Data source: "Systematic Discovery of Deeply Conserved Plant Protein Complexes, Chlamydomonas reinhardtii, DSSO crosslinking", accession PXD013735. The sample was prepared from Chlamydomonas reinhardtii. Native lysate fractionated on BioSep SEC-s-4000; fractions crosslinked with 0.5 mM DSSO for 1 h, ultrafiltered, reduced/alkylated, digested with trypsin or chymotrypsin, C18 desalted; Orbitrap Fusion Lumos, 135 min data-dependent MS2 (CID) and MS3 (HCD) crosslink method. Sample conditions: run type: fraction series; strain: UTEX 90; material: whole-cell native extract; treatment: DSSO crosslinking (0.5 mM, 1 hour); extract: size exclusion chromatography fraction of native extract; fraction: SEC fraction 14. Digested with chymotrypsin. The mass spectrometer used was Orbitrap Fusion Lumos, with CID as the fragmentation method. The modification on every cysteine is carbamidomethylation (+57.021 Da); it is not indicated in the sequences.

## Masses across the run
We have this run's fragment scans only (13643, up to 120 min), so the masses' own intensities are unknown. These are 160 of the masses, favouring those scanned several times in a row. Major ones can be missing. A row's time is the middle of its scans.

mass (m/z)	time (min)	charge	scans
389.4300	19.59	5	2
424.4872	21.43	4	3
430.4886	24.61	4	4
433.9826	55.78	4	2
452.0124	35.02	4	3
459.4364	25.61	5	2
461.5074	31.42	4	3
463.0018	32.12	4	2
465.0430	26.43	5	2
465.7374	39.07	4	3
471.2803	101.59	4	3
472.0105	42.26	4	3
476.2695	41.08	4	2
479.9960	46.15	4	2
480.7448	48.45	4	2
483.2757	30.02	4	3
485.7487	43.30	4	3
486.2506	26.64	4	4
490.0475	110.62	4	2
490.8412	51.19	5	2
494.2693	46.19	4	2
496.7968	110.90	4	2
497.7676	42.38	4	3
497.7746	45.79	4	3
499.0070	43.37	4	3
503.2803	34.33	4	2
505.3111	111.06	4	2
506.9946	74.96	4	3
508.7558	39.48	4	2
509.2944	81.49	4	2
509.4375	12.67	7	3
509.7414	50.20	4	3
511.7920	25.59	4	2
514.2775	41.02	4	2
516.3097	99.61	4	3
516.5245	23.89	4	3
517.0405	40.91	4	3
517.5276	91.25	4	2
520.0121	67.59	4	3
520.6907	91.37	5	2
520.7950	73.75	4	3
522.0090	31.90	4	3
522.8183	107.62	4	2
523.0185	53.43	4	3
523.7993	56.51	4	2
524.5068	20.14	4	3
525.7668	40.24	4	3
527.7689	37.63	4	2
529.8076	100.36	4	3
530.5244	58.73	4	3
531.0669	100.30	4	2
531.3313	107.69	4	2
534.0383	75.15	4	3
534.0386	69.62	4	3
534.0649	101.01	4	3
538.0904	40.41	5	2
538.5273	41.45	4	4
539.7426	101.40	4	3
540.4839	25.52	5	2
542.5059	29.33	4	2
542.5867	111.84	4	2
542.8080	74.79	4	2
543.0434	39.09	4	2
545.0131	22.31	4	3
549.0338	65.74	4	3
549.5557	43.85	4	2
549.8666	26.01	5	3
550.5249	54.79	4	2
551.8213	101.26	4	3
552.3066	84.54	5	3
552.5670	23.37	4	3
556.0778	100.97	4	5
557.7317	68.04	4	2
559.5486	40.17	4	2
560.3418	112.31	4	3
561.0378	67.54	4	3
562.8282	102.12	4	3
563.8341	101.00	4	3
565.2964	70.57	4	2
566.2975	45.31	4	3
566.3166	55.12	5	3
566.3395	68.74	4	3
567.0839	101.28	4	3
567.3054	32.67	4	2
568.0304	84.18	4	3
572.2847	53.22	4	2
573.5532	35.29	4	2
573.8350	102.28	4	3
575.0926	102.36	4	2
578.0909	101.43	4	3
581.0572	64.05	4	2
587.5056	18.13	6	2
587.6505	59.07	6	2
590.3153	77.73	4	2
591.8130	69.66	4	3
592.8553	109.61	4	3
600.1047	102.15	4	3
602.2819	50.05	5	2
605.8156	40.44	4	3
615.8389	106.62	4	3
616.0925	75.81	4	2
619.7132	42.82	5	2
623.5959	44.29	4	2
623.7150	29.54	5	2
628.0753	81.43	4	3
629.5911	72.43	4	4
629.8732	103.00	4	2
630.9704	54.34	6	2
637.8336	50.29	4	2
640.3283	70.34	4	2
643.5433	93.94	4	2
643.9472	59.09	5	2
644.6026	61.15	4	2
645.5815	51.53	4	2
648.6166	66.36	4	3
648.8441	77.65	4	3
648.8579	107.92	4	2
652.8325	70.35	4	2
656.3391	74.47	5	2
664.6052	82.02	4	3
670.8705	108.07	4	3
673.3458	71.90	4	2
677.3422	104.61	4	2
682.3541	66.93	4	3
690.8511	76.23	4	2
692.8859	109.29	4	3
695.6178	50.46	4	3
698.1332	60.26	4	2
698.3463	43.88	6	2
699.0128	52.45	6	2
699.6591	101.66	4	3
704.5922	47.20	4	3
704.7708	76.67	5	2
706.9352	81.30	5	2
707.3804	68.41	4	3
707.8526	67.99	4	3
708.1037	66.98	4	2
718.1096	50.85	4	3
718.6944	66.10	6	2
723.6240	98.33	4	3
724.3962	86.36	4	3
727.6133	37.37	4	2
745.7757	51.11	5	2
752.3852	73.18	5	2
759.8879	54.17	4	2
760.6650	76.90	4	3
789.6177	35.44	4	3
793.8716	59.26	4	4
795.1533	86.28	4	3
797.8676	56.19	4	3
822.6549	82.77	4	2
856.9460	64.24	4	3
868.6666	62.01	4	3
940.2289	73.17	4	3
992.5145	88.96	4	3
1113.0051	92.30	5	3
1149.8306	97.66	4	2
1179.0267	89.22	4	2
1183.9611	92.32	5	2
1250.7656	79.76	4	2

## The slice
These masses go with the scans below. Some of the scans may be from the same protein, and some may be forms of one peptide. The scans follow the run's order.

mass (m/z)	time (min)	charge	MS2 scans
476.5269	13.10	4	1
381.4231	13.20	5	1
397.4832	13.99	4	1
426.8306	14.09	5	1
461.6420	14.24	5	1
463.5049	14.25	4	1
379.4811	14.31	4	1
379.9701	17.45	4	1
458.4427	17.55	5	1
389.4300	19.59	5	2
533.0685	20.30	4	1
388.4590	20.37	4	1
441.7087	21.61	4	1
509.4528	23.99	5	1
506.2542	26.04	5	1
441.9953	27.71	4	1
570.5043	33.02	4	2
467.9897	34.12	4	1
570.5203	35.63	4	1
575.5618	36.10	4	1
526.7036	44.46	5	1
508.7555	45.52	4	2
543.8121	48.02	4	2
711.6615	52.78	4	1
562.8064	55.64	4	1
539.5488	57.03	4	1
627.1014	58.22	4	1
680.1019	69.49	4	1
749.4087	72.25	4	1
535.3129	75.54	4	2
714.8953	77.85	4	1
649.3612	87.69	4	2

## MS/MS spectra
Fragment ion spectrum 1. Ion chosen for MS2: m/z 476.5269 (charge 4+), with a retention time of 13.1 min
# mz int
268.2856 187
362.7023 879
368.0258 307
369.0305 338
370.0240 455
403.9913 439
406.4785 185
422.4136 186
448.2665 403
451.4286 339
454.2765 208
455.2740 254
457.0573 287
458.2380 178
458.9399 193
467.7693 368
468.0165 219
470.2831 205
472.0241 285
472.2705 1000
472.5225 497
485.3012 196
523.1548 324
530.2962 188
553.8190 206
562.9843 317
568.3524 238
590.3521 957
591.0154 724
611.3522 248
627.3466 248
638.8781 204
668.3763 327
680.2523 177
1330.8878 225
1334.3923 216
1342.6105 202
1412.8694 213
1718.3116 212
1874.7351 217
Peak labels: y7++ 362.70, b4 455.27, precursor-H2O++++ 472.02, precursor-NH3++++ 472.27, precursor-NH3++++ 13C 472.52, y5 530.30, b5 568.35, b11++ 590.35, b17+++ 591.02, y12++ 611.35, y6 627.35, b12++ 638.88, y13++ 668.38
Best hit: VRQAINSGKPKPPPATKN
Conf.: fairly confident, 90%
Protein: Uncharacterized protein (CHLRE_01g028850v5, A8HQC6)

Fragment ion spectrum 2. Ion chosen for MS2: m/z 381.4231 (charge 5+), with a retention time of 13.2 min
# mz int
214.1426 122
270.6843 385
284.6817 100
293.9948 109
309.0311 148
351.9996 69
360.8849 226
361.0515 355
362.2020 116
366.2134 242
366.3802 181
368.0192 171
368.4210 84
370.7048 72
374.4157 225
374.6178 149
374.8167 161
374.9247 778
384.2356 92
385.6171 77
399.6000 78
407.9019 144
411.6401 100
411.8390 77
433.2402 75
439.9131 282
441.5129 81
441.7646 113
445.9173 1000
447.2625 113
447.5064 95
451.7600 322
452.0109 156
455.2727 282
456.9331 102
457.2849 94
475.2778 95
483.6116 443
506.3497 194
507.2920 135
Peak labels: b5++ 284.68, y3 362.20, b3 384.24, y12+++ 407.90, y4 433.24, y13+++ 445.92, b4 455.27, y9++ 475.28, y14+++ 483.61, y15+++ 507.29
Best hit: VRQAINSGKPKPPPATKN
Conf.: fairly confident, 85%
Protein: Uncharacterized protein (CHLRE_01g028850v5, A8HQC6)

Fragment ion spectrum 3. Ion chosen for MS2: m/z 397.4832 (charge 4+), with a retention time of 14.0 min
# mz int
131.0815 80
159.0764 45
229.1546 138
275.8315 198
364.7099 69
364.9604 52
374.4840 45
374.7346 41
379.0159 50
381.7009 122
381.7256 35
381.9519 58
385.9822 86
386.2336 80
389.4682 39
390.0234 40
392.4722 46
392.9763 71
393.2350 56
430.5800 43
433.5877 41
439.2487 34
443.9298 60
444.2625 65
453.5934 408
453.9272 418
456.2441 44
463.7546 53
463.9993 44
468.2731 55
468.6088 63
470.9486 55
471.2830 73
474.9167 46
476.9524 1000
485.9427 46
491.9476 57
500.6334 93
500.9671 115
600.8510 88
Peak labels: a2 131.08, b2 159.08, y2 229.15, precursor-H2O++++ 392.98, y9++ 439.25, y13+++ 443.93, y13+++ 13C 444.26, b14+++ 453.59, b14+++ 13C 453.93, y14+++ 476.95, b15+++ 485.94, y15+++ 500.63, y15+++ 13C 500.97
Best hit: SAVRPAKSAGPKHAPL
Conf.: leaning, 75%
Protein: Large ribosomal subunit protein uL4 C-terminal domain-containing protein (CHLRE_09g397697v5, A8J0I0), if the peptide is right

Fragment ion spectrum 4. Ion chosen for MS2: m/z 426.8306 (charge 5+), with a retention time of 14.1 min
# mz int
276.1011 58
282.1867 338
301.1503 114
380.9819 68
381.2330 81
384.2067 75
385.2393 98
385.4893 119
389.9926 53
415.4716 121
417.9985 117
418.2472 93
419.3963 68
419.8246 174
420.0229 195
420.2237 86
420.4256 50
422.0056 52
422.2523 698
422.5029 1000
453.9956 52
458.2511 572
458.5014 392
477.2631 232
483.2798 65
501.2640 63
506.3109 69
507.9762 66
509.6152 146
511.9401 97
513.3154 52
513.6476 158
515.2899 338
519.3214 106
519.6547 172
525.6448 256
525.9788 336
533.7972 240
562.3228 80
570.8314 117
Peak labels: b3 301.15, y9++ 533.80
Best hit: KGDHKAGEIQGQTRQHARL
Conf.: tentative, 45%
Protein: Elongation factor Tu, chloroplastic (CHLRE_12g498600v5, A0A2K3D3E1), if the peptide is right

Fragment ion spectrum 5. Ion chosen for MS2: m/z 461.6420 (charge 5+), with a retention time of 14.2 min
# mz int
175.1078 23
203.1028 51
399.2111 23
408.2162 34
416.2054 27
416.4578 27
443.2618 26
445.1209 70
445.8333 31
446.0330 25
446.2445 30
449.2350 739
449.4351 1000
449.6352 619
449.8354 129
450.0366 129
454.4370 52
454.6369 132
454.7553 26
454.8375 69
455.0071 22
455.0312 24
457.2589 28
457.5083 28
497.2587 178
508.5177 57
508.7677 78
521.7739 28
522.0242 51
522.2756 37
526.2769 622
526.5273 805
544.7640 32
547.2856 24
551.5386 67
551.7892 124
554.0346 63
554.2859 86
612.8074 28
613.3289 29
Peak labels: no assignments
Best hit: no confident match

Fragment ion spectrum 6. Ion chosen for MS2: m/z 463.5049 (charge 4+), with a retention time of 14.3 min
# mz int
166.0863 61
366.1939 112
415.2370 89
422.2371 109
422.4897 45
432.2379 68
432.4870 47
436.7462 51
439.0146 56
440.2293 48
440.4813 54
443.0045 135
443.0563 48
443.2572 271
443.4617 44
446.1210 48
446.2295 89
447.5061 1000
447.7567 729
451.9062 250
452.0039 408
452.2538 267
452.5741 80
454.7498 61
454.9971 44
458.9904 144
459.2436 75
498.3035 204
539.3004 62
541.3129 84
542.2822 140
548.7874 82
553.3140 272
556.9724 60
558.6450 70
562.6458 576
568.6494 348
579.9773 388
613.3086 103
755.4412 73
Peak labels: y1 166.09, y9+++ 366.19, precursor-CH4SO++++ 447.51, precursor-CH4SO++++ 13C 447.76, y11+++ 451.91, b4 498.30, y13+++ 542.28, y9++ 548.79, b14+++ 562.65, y14+++ 579.98, y10++ 613.31, b6 755.44
Best hit: ILRDKETRKNRGM[Oxidation]AF
Conf.: fairly confident, 90%
Protein: Uncharacterized protein (CHLRE_02g079400v5, A8IAJ4)

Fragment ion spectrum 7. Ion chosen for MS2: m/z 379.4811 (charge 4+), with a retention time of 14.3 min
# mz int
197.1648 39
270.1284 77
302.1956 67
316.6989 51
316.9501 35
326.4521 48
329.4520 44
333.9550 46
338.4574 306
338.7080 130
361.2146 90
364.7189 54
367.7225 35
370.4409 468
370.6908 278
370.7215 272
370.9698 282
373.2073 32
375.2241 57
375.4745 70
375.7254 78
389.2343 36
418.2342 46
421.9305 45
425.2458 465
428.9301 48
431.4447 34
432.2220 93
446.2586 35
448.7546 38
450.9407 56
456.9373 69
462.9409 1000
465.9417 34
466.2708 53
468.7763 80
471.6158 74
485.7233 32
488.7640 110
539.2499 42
Peak labels: y5++ 361.21, precursor-NH3++++ 375.22, precursor-NH3++++ 13C 375.47, precursor-NH3++++ 13C2 375.73, b7-NH3++ 389.23, y10+++ 425.25, y11+++ 462.94
Best hit: KIAVRPERRRSF
Conf.: doubtful, 25%
Protein: Importin N-terminal domain-containing protein (CHLRE_02g097250v5, A0A2K3E212), if the peptide is right

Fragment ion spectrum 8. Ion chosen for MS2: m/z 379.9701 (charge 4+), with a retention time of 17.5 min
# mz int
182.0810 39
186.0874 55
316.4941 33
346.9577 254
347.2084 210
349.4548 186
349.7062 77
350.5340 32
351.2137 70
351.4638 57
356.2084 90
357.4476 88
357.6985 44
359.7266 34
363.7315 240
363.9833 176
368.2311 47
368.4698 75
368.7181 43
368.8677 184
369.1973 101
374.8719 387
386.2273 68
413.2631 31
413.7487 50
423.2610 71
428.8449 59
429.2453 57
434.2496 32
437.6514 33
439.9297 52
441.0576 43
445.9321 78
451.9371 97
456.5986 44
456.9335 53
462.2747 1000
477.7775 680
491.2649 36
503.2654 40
Peak labels: y1 182.08, y11++++ 351.21, y11++++ 13C 351.46, y3 423.26, b7++ 434.25, b11+++ 445.93, b8++ 491.26
Best hit: DQRKKPNNIKLY
Conf.: tentative, 60%
Protein: Histidine kinase/HSP90-like ATPase domain-containing protein (CHLRE_09g386750v5, A8J1U1), if the peptide is right

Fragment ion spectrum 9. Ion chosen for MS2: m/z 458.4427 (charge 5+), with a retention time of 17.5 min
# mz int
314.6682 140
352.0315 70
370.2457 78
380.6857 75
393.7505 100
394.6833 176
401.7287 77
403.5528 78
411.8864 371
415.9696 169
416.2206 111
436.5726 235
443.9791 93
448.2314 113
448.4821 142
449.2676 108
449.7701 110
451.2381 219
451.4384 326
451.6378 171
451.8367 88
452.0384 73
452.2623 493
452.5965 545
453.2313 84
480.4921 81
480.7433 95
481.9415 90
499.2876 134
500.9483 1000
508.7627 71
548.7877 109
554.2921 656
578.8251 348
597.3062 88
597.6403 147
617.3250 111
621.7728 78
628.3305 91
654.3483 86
Peak labels: b5++ 314.67, b3 370.25, b6++ 394.68, y12+++ 481.94, b4 499.29, y13+++ 500.95, y14+++ 554.29, y15+++ 597.31, y15+++ 13C 597.64, b5 628.33
Best hit: KQLEECGLM[Oxidation]EKAPEKGRRL
Conf.: leaning, 70%
Protein: Small ribosomal subunit protein eS19 (CHLRE_02g106600v5, A8I403), if the peptide is right

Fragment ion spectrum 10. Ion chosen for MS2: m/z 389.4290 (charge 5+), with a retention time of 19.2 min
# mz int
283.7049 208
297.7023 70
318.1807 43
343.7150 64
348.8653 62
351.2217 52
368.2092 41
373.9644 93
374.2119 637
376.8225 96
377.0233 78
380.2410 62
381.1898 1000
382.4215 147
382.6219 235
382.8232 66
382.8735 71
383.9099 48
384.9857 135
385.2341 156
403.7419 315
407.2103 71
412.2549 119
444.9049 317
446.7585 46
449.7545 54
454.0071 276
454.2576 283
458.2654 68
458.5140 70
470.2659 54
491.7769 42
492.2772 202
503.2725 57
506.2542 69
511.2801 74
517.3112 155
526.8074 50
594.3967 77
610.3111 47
Peak labels: b6-NH3++ 297.70, y10+++ 374.21, b8-NH3++ 403.74, b8++ 412.25, y12+++ 444.90, y8++ 446.76, y9++ 511.28, b6-NH3 594.40
Best hit: KKIGALPDVEKSKDSKSL
Conf.: tentative, 60%
Protein: Large ribosomal subunit protein uL4 C-terminal domain-containing protein (CHLRE_09g397697v5, A8J0I0), if the peptide is right

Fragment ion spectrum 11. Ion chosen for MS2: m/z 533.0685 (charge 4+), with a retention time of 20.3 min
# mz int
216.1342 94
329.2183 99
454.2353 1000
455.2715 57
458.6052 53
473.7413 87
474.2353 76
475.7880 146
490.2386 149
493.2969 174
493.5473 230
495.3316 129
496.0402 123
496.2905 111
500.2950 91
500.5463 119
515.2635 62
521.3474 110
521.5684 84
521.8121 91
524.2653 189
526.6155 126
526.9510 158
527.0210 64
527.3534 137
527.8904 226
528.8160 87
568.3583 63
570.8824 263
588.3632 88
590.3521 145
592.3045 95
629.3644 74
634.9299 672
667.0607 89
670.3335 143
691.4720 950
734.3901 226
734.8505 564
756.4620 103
Relative to scan 1, this peptide measures about 226.17 Da heavier. Recurring here: scan 1's b4, b5 and b11++. Shifted by that mass, divided by the ion's charge: that scan's y5 to 756.46 (y7 here), y7++ to 475.79 (y9++ here).
Peak labels: b4 455.27, b13+++ 458.61, y9++ 475.79, precursor-NH3++++ 528.82, b5 568.36, b11++ 590.35, y7 756.46
Best hit: VRQAINSGKPKPPPATKNIL
Conf.: fairly confident, 90%
Protein: Uncharacterized protein (CHLRE_01g028850v5, A8HQC6)

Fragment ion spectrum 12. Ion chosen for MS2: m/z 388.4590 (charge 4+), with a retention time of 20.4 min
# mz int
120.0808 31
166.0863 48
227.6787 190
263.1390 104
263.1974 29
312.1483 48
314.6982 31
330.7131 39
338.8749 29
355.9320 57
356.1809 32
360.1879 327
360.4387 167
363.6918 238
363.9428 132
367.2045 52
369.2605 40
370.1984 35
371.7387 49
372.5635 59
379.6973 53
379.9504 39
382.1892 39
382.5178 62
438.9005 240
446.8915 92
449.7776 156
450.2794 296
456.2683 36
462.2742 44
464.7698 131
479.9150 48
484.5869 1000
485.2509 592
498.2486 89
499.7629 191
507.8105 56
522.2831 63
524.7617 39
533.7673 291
Peak labels: b5++ 312.15, y12++++ 363.69, y12++++ 13C 363.94, y6++ 371.74, y11+++ 438.90, y8++ 464.77, y12+++ 484.59, y9++ 522.28
Best hit: VHRDDADRAIRNL
Conf.: fairly confident, 90%
Protein: Eukaryotic translation initiation factor 3 subunit G (CHLRE_06g269450v5, A0A2K3DN75)

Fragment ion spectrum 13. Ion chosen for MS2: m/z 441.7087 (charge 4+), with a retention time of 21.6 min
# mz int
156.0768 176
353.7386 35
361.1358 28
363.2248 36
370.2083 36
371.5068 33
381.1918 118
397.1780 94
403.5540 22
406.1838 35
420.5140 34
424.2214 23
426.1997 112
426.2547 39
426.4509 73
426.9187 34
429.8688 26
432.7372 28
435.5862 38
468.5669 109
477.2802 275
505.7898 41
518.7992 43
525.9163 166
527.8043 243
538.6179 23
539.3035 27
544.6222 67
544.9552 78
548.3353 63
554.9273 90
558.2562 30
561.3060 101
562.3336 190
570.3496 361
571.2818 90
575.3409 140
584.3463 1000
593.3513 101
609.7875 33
Peak labels: b4 361.14, b9++ 426.20, y12+++ 468.57, y14+++ 525.92, y15+++ 554.93, y10++ 609.79
Best hit: TSGDGKPAHKDFGHFY
Conf.: fairly confident, 90%
Protein: Beta-ureidopropionase (CHLRE_01g022650v5, A8HPY4)

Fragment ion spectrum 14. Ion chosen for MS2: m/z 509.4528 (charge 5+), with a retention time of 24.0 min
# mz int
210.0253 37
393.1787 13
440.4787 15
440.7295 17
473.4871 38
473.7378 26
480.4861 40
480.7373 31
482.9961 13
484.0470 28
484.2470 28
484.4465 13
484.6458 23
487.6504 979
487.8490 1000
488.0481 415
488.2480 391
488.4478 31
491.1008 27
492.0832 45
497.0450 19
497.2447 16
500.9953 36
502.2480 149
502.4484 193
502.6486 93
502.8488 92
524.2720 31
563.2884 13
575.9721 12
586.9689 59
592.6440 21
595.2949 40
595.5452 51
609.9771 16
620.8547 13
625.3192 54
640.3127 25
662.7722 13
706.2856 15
Peak labels: y6++ 393.18, y4 524.27, b14+++ 563.29, b15+++ 586.97, y5 625.32, b16+++ 640.31
Best hit: M[Oxidation]DRAKEERERGVTIACTTKEF
Conf.: tentative, 60%
Protein: Elongation factor Tu, chloroplastic (CHLRE_12g498600v5, A0A2K3D3E1), if the peptide is right

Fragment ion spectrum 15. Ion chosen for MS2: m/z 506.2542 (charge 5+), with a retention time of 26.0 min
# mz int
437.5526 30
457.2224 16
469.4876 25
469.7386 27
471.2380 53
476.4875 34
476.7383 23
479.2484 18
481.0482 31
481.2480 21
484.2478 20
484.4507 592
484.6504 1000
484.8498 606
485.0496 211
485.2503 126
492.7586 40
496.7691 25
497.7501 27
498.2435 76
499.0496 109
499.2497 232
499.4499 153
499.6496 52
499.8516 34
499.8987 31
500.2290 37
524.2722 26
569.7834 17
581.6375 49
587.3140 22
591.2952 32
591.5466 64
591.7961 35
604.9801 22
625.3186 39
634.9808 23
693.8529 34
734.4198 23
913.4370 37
Peak labels: b8-NH3++ 500.23, y4 524.27, b15+++ 581.64, y5 625.32, b16+++ 634.98
Best hit: MDRAKEERERGVTIACTTKEF
Conf.: tentative, 60%
Protein: Elongation factor Tu, chloroplastic (CHLRE_12g498600v5, A0A2K3D3E1), if the peptide is right

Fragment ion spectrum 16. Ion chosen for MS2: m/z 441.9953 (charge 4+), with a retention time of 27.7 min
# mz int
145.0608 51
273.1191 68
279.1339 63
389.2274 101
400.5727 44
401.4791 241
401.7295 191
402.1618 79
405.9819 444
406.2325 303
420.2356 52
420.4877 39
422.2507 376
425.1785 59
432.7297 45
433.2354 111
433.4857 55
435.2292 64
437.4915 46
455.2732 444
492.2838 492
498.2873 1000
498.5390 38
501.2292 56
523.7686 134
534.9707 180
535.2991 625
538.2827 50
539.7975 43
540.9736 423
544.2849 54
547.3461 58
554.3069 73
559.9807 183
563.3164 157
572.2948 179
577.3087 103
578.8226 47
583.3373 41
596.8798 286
Peak labels: b2 145.06, b3 273.12, y10+++ 389.23, b4 402.16, y14++++ 405.98, y14++++ 13C 406.23, y15++++ 420.24, y15++++ 13C 420.49, y11+++ 422.25, precursor-H2O++++ 437.49, y12+++ 455.27, y13+++ 498.29, b5 501.23, y14+++ 540.97, y15+++ 559.98, y10++ 583.34
Best hit: SGQEVVNLKGEKIQVH
Conf.: fairly confident, 85%
Protein: Elongation factor Tu, chloroplastic (CHLRE_12g498600v5, A0A2K3D3E1)

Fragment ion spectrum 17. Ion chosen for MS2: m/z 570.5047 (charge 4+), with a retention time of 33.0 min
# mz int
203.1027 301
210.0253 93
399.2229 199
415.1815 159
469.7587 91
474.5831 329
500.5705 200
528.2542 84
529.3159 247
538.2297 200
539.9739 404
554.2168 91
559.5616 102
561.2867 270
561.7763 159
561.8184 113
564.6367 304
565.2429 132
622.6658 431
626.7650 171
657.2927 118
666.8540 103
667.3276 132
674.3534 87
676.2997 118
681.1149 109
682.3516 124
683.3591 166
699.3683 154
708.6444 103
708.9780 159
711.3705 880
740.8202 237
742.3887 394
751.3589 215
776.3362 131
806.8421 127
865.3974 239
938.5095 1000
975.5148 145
Peak labels: y4 528.25, y14+++ 538.23, b10++ 626.77, y5 657.29, b5 667.33, b11++ 676.30, b18+++ 708.64, b18+++ 13C 708.98, b12++ 740.82, b13++ 776.34, y14++ 806.84
Best hit: REFPHPDEEDVEAAESREH
Conf.: fairly confident, 90%
Protein: DnaJ homolog subfamily C member 2 (CHLRE_01g003376v5, Q6JX09)

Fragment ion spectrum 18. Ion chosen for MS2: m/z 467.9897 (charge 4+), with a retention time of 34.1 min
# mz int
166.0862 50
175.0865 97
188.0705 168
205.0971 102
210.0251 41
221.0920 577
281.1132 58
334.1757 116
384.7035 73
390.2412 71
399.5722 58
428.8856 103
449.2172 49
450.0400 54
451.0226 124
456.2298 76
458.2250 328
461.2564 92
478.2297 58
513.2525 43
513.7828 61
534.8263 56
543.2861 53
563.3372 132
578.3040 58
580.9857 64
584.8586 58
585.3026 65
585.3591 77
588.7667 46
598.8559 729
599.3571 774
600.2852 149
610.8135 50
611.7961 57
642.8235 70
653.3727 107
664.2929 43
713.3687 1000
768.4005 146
Peak labels: y1 166.09, b11+++ 428.89, b9++ 513.78, b10++ 578.30, y4 585.30, b11++ 642.82
Best hit: LRKPSDVTEEEYQKF
Conf.: fairly confident, 90%
Protein: Heat shock protein 90B (HSP90B, A0A220IUF1)

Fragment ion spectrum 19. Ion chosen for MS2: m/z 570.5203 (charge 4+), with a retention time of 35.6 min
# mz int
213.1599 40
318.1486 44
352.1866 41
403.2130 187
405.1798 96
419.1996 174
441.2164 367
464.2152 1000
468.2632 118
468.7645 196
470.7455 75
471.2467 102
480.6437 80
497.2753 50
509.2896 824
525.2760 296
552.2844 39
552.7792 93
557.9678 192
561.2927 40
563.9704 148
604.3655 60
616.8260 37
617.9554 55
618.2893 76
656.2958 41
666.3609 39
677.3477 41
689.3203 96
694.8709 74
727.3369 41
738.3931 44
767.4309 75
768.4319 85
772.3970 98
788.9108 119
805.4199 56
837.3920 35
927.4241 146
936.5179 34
Peak labels: b5 525.28, y16+++ 617.96, y16+++ 13C 618.29, y17+++ 656.30, y18+++ 689.32, y19+++ 727.34, b17-NH3++ 927.42
Best hit: VNVDPEKM[Oxidation]DAAIRENDGKDF
Conf.: fairly confident, 90%
Protein: Uncharacterized protein (CHLRE_02g079400v5, A8IAJ4)

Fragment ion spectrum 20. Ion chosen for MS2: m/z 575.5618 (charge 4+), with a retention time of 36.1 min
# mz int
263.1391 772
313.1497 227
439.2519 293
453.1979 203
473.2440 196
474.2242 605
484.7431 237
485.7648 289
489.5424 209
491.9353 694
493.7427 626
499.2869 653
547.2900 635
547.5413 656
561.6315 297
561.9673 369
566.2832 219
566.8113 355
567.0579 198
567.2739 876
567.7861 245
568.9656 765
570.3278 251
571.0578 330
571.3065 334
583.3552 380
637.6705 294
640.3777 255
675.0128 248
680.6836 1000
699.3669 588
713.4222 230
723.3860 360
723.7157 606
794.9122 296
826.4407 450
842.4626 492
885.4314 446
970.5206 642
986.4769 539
Peak labels: y13+++ 491.94, b16+++ 561.63, b16+++ 13C 561.97, precursor-H2O++++ 571.06, precursor-NH3++++ 571.31, b5 583.36, b18+++ 637.67, b6 640.38, b19+++ 680.68, b20+++ 723.39, b20+++ 13C 723.72, y14++ 794.91, b8 826.44
Best hit: RIIAEGADGKRLASEDEVEKL
Conf.: fairly confident, 90%
Protein: DnaJ homolog subfamily C member 2 (CHLRE_01g003376v5, Q6JX09)

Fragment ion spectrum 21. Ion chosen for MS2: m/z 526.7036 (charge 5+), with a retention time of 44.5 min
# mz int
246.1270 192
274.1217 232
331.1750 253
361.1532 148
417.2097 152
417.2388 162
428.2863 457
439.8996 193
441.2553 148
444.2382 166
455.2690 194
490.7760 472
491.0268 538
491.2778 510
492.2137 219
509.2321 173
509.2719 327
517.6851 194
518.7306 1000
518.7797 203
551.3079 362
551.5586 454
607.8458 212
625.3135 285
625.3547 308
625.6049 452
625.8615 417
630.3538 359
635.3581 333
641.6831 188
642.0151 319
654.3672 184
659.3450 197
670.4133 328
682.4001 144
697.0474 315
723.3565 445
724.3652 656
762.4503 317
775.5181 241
Peak labels: y4 428.29, b13+++ 455.27, b19+++ 630.35, y6 670.41, b13++ 682.40, b21+++ 697.05
Best hit: AVPRRRSGLAEAVPVGGSQAELPKAL
Conf.: tentative, 60%
Protein: Uncharacterized protein (CHLRE_09g396800v5, A0A2K3DD56), if the peptide is right

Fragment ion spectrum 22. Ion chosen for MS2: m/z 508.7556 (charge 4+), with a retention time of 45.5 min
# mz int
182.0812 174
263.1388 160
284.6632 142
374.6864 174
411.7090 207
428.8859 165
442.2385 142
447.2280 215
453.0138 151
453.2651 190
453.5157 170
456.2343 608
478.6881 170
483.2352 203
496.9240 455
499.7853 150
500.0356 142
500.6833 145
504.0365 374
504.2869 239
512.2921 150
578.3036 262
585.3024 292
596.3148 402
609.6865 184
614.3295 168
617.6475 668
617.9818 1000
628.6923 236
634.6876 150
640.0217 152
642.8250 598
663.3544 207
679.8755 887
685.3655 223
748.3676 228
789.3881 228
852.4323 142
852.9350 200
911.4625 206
Compared with scan 18, the neutral mass is about 163.06 Da heavier. Shared peaks include that scan's b10++, b11++ and b11+++. Moved by the same mass: scan 18's y4 to 748.37 (y5 here).
Peak labels: y1 182.08, y5++ 374.69, b11+++ 428.89, b12+++ 483.24, b10++ 578.30, y4 585.30, b15+++ 617.65, b15+++ 13C 617.98, b11++ 642.83, y5 748.37, b14++ 852.43, b14++ 13C 852.94
Best hit: LRKPSDVTEEEYQKFY
Conf.: fairly confident, 90%
Protein: Heat shock protein 90B (HSP90B, A0A220IUF1)

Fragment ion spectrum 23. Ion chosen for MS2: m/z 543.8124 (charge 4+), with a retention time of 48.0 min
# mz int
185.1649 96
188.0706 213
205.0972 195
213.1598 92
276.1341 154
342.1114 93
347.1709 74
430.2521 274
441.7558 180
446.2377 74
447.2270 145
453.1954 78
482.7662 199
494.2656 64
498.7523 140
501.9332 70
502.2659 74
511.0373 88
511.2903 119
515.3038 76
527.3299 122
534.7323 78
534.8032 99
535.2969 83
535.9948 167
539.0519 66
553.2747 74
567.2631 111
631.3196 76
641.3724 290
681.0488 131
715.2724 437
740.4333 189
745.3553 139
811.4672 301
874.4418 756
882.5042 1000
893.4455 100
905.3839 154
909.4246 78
Peak labels: y15+++ 535.99, b11++ 553.27, b5 567.26, b19+++ 681.05
Best hit: DASRHPDVVAGIKTPRQVLL
Conf.: tentative, 50%
Protein: EF-hand domain-containing protein (CHLRE_03g197500v5, A0A2K3DYQ5), if the peptide is right

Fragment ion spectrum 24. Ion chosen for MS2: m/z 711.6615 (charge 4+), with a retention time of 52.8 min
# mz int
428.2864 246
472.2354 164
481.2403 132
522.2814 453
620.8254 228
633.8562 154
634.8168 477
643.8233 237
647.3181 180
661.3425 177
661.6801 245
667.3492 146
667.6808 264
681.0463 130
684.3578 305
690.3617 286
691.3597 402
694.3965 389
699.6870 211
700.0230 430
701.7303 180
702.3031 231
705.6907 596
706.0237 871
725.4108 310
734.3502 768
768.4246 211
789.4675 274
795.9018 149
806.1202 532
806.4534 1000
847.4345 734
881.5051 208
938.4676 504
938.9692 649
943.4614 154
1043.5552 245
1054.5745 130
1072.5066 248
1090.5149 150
Peak labels: y4 428.29, y13++ 633.86, b21+++ 701.73, b22+++ 725.41, b23+++ 768.42, b15++ 789.47, b24+++ 806.12, b24+++ 13C 806.45
Best hit: TLAVPRRRSGLAEAVPVGGSQAELPKAL
Conf.: tentative, 60%
Protein: Uncharacterized protein (CHLRE_09g396800v5, A0A2K3DD56), if the peptide is right

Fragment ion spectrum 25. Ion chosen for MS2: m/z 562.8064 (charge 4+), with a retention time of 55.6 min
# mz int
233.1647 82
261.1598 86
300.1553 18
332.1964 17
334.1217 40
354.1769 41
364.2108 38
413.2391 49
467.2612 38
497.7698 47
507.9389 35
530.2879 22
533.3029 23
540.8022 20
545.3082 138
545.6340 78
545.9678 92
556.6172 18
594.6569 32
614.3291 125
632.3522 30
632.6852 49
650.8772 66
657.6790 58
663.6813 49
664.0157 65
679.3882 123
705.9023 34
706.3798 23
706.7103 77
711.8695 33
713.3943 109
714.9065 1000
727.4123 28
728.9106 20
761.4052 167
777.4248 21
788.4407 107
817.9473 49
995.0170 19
Peak labels: y3 354.18, y6++ 364.21, y4 467.26, b15+++ 507.94, b16+++ 545.63, b16+++ 13C 545.97, b17+++ 594.66, y5 614.33, b18+++ 632.35, b18+++ 13C 632.69, b14++ 711.87, y6 727.41, b15++ 761.41, b16++ 817.95
Best hit: AGRVEQGVVKPGDEVIFLPTH
Conf.: fairly confident, 90%
Protein: Elongation factor Tu, chloroplastic (CHLRE_12g498600v5, A0A2K3D3E1)

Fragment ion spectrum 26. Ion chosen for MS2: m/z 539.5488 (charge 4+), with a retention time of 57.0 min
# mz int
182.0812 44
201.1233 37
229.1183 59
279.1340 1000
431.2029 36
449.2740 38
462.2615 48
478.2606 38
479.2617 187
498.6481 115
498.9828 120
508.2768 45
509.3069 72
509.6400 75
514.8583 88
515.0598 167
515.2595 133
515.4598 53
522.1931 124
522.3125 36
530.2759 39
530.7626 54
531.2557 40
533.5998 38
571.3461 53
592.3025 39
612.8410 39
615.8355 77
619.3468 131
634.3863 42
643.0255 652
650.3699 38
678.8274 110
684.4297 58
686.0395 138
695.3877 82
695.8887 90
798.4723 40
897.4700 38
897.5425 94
Peak labels: a2 201.12, b2 229.12, y10++ 522.31, b11++ 592.30, y17+++ 619.35, y18+++ 643.03, y19+++ 686.04
Best hit: VEAPRSTEELAVIGRETKGL
Conf.: leaning, 80%
Protein: Uncharacterized protein (CHLRE_03g200250v5, A8IXQ5), if the peptide is right

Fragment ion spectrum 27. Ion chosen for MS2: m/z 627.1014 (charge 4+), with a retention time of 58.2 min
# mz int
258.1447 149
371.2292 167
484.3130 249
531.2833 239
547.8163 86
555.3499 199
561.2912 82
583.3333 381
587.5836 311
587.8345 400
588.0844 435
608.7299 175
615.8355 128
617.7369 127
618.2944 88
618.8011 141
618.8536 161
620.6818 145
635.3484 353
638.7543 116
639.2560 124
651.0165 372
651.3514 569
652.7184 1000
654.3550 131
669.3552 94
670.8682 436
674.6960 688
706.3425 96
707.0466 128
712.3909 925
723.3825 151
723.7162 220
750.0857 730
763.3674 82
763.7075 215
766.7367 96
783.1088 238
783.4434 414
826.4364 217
Peak labels: b3 258.14, b4 371.23, b5 484.31, b11++ 547.82, b6 555.35, b12++ 583.33, y23++++ 587.58, y23++++ 13C 587.83, y23++++ 13C2 588.08, b13++ 618.85, y12++ 635.35, y19+++ 651.02, y19+++ 13C 651.35, y13++ 670.87, y20+++ 674.70, y21+++ 712.39, y22+++ 750.09, y23+++ 783.11, y23+++ 13C 783.44
Best hit: SAVILAPAEKNAADADIGLRPGSRL
Conf.: fairly confident, 90%
Protein: Uncharacterized protein (CHLRE_10g428664v5, A0A2K3D9P4)

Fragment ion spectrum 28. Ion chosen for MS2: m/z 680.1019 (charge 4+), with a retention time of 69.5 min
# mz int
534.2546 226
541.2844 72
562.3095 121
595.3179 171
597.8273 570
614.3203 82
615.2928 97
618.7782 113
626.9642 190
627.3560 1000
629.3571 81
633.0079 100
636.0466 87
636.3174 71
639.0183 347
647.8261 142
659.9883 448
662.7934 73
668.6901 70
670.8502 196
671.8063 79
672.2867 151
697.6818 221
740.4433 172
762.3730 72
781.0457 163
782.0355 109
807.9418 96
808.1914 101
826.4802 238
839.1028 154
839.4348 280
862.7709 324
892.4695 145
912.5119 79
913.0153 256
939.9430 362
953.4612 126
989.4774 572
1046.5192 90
Peak labels: y11++ 597.83, b16+++ 626.96, y6 627.36, b17+++ 659.99, b18+++ 697.68, y7 740.44, b13++ 762.37, b23+++ 862.77, b16++ 939.94, b17++ 989.48
Best hit: MAAQDQPHERLVFPEEVLPRGNAL
Conf.: fairly confident, 90%
Protein: Photosystem II D2 protein (psbD, P06007)

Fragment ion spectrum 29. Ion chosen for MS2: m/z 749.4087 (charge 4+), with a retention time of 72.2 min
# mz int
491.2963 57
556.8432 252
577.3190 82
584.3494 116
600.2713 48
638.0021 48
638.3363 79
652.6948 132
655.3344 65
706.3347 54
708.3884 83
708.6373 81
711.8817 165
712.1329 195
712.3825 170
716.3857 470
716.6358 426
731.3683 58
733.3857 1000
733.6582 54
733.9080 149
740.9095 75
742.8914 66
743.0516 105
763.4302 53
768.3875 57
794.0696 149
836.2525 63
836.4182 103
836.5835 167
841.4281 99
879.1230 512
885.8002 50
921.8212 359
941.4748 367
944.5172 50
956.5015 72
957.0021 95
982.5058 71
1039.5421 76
Peak labels: b17+++ 652.69, y21+++ 743.05, y8 768.39, y11 1039.54
Best hit: IRDRGIGM[Oxidation]TKDDLIKNLGTIAKSGTSAF
Conf.: tentative, 60%
Protein: Heat shock protein 90B (HSP90B, A0A220IUF1), if the peptide is right

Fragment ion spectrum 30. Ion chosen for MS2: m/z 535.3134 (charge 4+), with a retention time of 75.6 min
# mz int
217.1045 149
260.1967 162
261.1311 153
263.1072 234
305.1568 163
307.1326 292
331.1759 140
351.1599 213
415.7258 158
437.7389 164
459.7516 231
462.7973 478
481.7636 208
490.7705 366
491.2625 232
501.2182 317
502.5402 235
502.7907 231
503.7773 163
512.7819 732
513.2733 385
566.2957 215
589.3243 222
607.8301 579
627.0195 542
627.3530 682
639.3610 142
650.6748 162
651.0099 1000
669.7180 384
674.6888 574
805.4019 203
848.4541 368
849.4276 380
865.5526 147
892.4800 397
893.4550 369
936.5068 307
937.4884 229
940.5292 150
Peak labels: y2 260.20, y8++ 462.80, b16+++ 589.32, b11++ 607.83, b17+++ 627.02, b17+++ 13C 627.35, b18+++ 669.72
Best hit: NLKEHPEIPGVPNLQVIKL
Conf.: tentative, 60%
Protein: Plectin/eS10 N-terminal domain-containing protein (CHLRE_09g411100v5, A8J4Q3), if the peptide is right

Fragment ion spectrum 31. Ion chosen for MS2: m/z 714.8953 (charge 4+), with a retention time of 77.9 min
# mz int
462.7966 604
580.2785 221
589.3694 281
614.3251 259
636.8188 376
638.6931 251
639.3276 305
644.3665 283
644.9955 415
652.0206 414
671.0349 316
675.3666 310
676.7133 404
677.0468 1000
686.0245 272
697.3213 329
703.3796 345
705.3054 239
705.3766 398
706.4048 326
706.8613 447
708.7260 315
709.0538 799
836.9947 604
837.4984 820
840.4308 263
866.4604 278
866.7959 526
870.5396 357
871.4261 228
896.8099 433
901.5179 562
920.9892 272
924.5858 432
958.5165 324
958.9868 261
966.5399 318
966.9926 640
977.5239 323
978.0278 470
Peak labels: y8++ 462.80, y11++ 589.37, b17+++ 645.00, b23+++ 866.46, b23+++ 13C 866.80, y8 924.59, b17++ 966.99
Best hit: QAEKDFNLKEHPEIPGVPNLQVIKL
Conf.: tentative, 60%
Protein: Plectin/eS10 N-terminal domain-containing protein (CHLRE_09g411100v5, A8J4Q3), if the peptide is right

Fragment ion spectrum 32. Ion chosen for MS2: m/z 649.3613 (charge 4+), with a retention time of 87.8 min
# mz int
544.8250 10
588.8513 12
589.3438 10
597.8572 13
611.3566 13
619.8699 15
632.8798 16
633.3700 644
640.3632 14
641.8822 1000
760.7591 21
Peak labels: y22+++ 760.76
Best hit: SNLPAYRTGVAPVLRGVEIGLAHGF
Conf.: tentative, 60%
Protein: Photosystem I reaction center subunit XI, chloroplastic (CHLRE_12g486300v5, A8IL32), if the peptide is right

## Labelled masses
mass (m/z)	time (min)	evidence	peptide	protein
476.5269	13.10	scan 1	VRQAINSGKPKPPPATKN	Uncharacterized protein (A8HQC6)
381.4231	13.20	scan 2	VRQAINSGKPKPPPATKN	Uncharacterized protein (A8HQC6)
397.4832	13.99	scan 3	SAVRPAKSAGPKHAPL (uncertain)	Large ribosomal subunit protein uL4 C-terminal domain-containing protein (A8J0I0), if the peptide is right
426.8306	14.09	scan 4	KGDHKAGEIQGQTRQHARL (only a guess)	Elongation factor Tu, chloroplastic (A0A2K3D3E1), if the peptide is right
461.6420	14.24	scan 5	unknown	-
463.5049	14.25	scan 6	ILRDKETRKNRGM[Oxidation]AF	Uncharacterized protein (A8IAJ4)
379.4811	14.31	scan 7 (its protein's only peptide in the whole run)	KIAVRPERRRSF (only a guess)	Importin N-terminal domain-containing protein (A0A2K3E212), if the peptide is right (rests on one peptide)
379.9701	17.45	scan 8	DQRKKPNNIKLY (uncertain)	Histidine kinase/HSP90-like ATPase domain-containing protein (A8J1U1), if the peptide is right
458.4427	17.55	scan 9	KQLEECGLM[Oxidation]EKAPEKGRRL (uncertain)	Small ribosomal subunit protein eS19 (A8I403), if the peptide is right
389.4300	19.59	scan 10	KKIGALPDVEKSKDSKSL (uncertain)	Large ribosomal subunit protein uL4 C-terminal domain-containing protein (A8J0I0), if the peptide is right
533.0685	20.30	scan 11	VRQAINSGKPKPPPATKNIL	Uncharacterized protein (A8HQC6)
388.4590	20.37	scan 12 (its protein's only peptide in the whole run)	VHRDDADRAIRNL	Eukaryotic translation initiation factor 3 subunit G (A0A2K3DN75) (rests on one peptide)
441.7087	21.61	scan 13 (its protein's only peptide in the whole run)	TSGDGKPAHKDFGHFY	Beta-ureidopropionase (A8HPY4) (rests on one peptide)
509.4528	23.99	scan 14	M[Oxidation]DRAKEERERGVTIACTTKEF (uncertain)	Elongation factor Tu, chloroplastic (A0A2K3D3E1), if the peptide is right
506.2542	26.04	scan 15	MDRAKEERERGVTIACTTKEF (uncertain)	Elongation factor Tu, chloroplastic (A0A2K3D3E1), if the peptide is right
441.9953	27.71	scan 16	SGQEVVNLKGEKIQVH	Elongation factor Tu, chloroplastic (A0A2K3D3E1)
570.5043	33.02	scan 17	REFPHPDEEDVEAAESREH	DnaJ homolog subfamily C member 2 (Q6JX09)
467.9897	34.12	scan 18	LRKPSDVTEEEYQKF	HSP90B
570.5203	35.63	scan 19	VNVDPEKM[Oxidation]DAAIRENDGKDF	Uncharacterized protein (A8IAJ4)
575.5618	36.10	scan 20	RIIAEGADGKRLASEDEVEKL	DnaJ homolog subfamily C member 2 (Q6JX09)
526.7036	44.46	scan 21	AVPRRRSGLAEAVPVGGSQAELPKAL (uncertain)	Uncharacterized protein (A0A2K3DD56), if the peptide is right
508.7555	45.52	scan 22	LRKPSDVTEEEYQKFY	HSP90B
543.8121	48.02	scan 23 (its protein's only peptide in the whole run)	DASRHPDVVAGIKTPRQVLL (only a guess)	EF-hand domain-containing protein (A0A2K3DYQ5), if the peptide is right (rests on one peptide)
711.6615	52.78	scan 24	TLAVPRRRSGLAEAVPVGGSQAELPKAL (uncertain)	Uncharacterized protein (A0A2K3DD56), if the peptide is right
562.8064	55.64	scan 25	AGRVEQGVVKPGDEVIFLPTH	Elongation factor Tu, chloroplastic (A0A2K3D3E1)
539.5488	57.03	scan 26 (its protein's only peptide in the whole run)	VEAPRSTEELAVIGRETKGL (uncertain)	Uncharacterized protein (A8IXQ5), if the peptide is right (rests on one peptide)
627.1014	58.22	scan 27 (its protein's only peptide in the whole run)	SAVILAPAEKNAADADIGLRPGSRL	Uncharacterized protein (A0A2K3D9P4) (rests on one peptide)
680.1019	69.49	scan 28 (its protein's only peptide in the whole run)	MAAQDQPHERLVFPEEVLPRGNAL	psbD (rests on one peptide)
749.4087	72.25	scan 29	IRDRGIGM[Oxidation]TKDDLIKNLGTIAKSGTSAF (uncertain)	HSP90B, if the peptide is right
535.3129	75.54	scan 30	NLKEHPEIPGVPNLQVIKL (uncertain)	Plectin/eS10 N-terminal domain-containing protein (A8J4Q3), if the peptide is right
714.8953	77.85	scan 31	QAEKDFNLKEHPEIPGVPNLQVIKL (uncertain)	Plectin/eS10 N-terminal domain-containing protein (A8J4Q3), if the peptide is right
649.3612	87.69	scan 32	SNLPAYRTGVAPVLRGVEIGLAHGF (uncertain)	Photosystem I reaction center subunit XI, chloroplastic (A8IL32), if the peptide is right

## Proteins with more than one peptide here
- Scans 1, 2 and 11: 2 peptides of Uncharacterized protein (CHLRE_01g028850v5, A8HQC6). These scans cover residues 101-120 of its 176 residues.
- Scans 6 and 19: 2 peptides of Uncharacterized protein (CHLRE_02g079400v5, A8IAJ4). These scans cover residues 78-112 of its 146 residues.
- Scans 16 and 25: 2 peptides of Elongation factor Tu, chloroplastic (CHLRE_12g498600v5, A0A2K3D3E1). These scans cover residues 262-277 and 316-336 of its 502 residues. Scans 4, 14 and 15 may belong here too.
- Scans 17 and 20: 2 peptides of DnaJ homolog subfamily C member 2 (CHLRE_01g003376v5, Q6JX09). These scans cover residues 256-274 and 384-404 of its 760 residues.
- Scans 18 and 22: 2 peptides of Heat shock protein 90B (HSP90B, A0A220IUF1). These scans cover residues 347-362 of its 819 residues. Scan 29 may belong here too.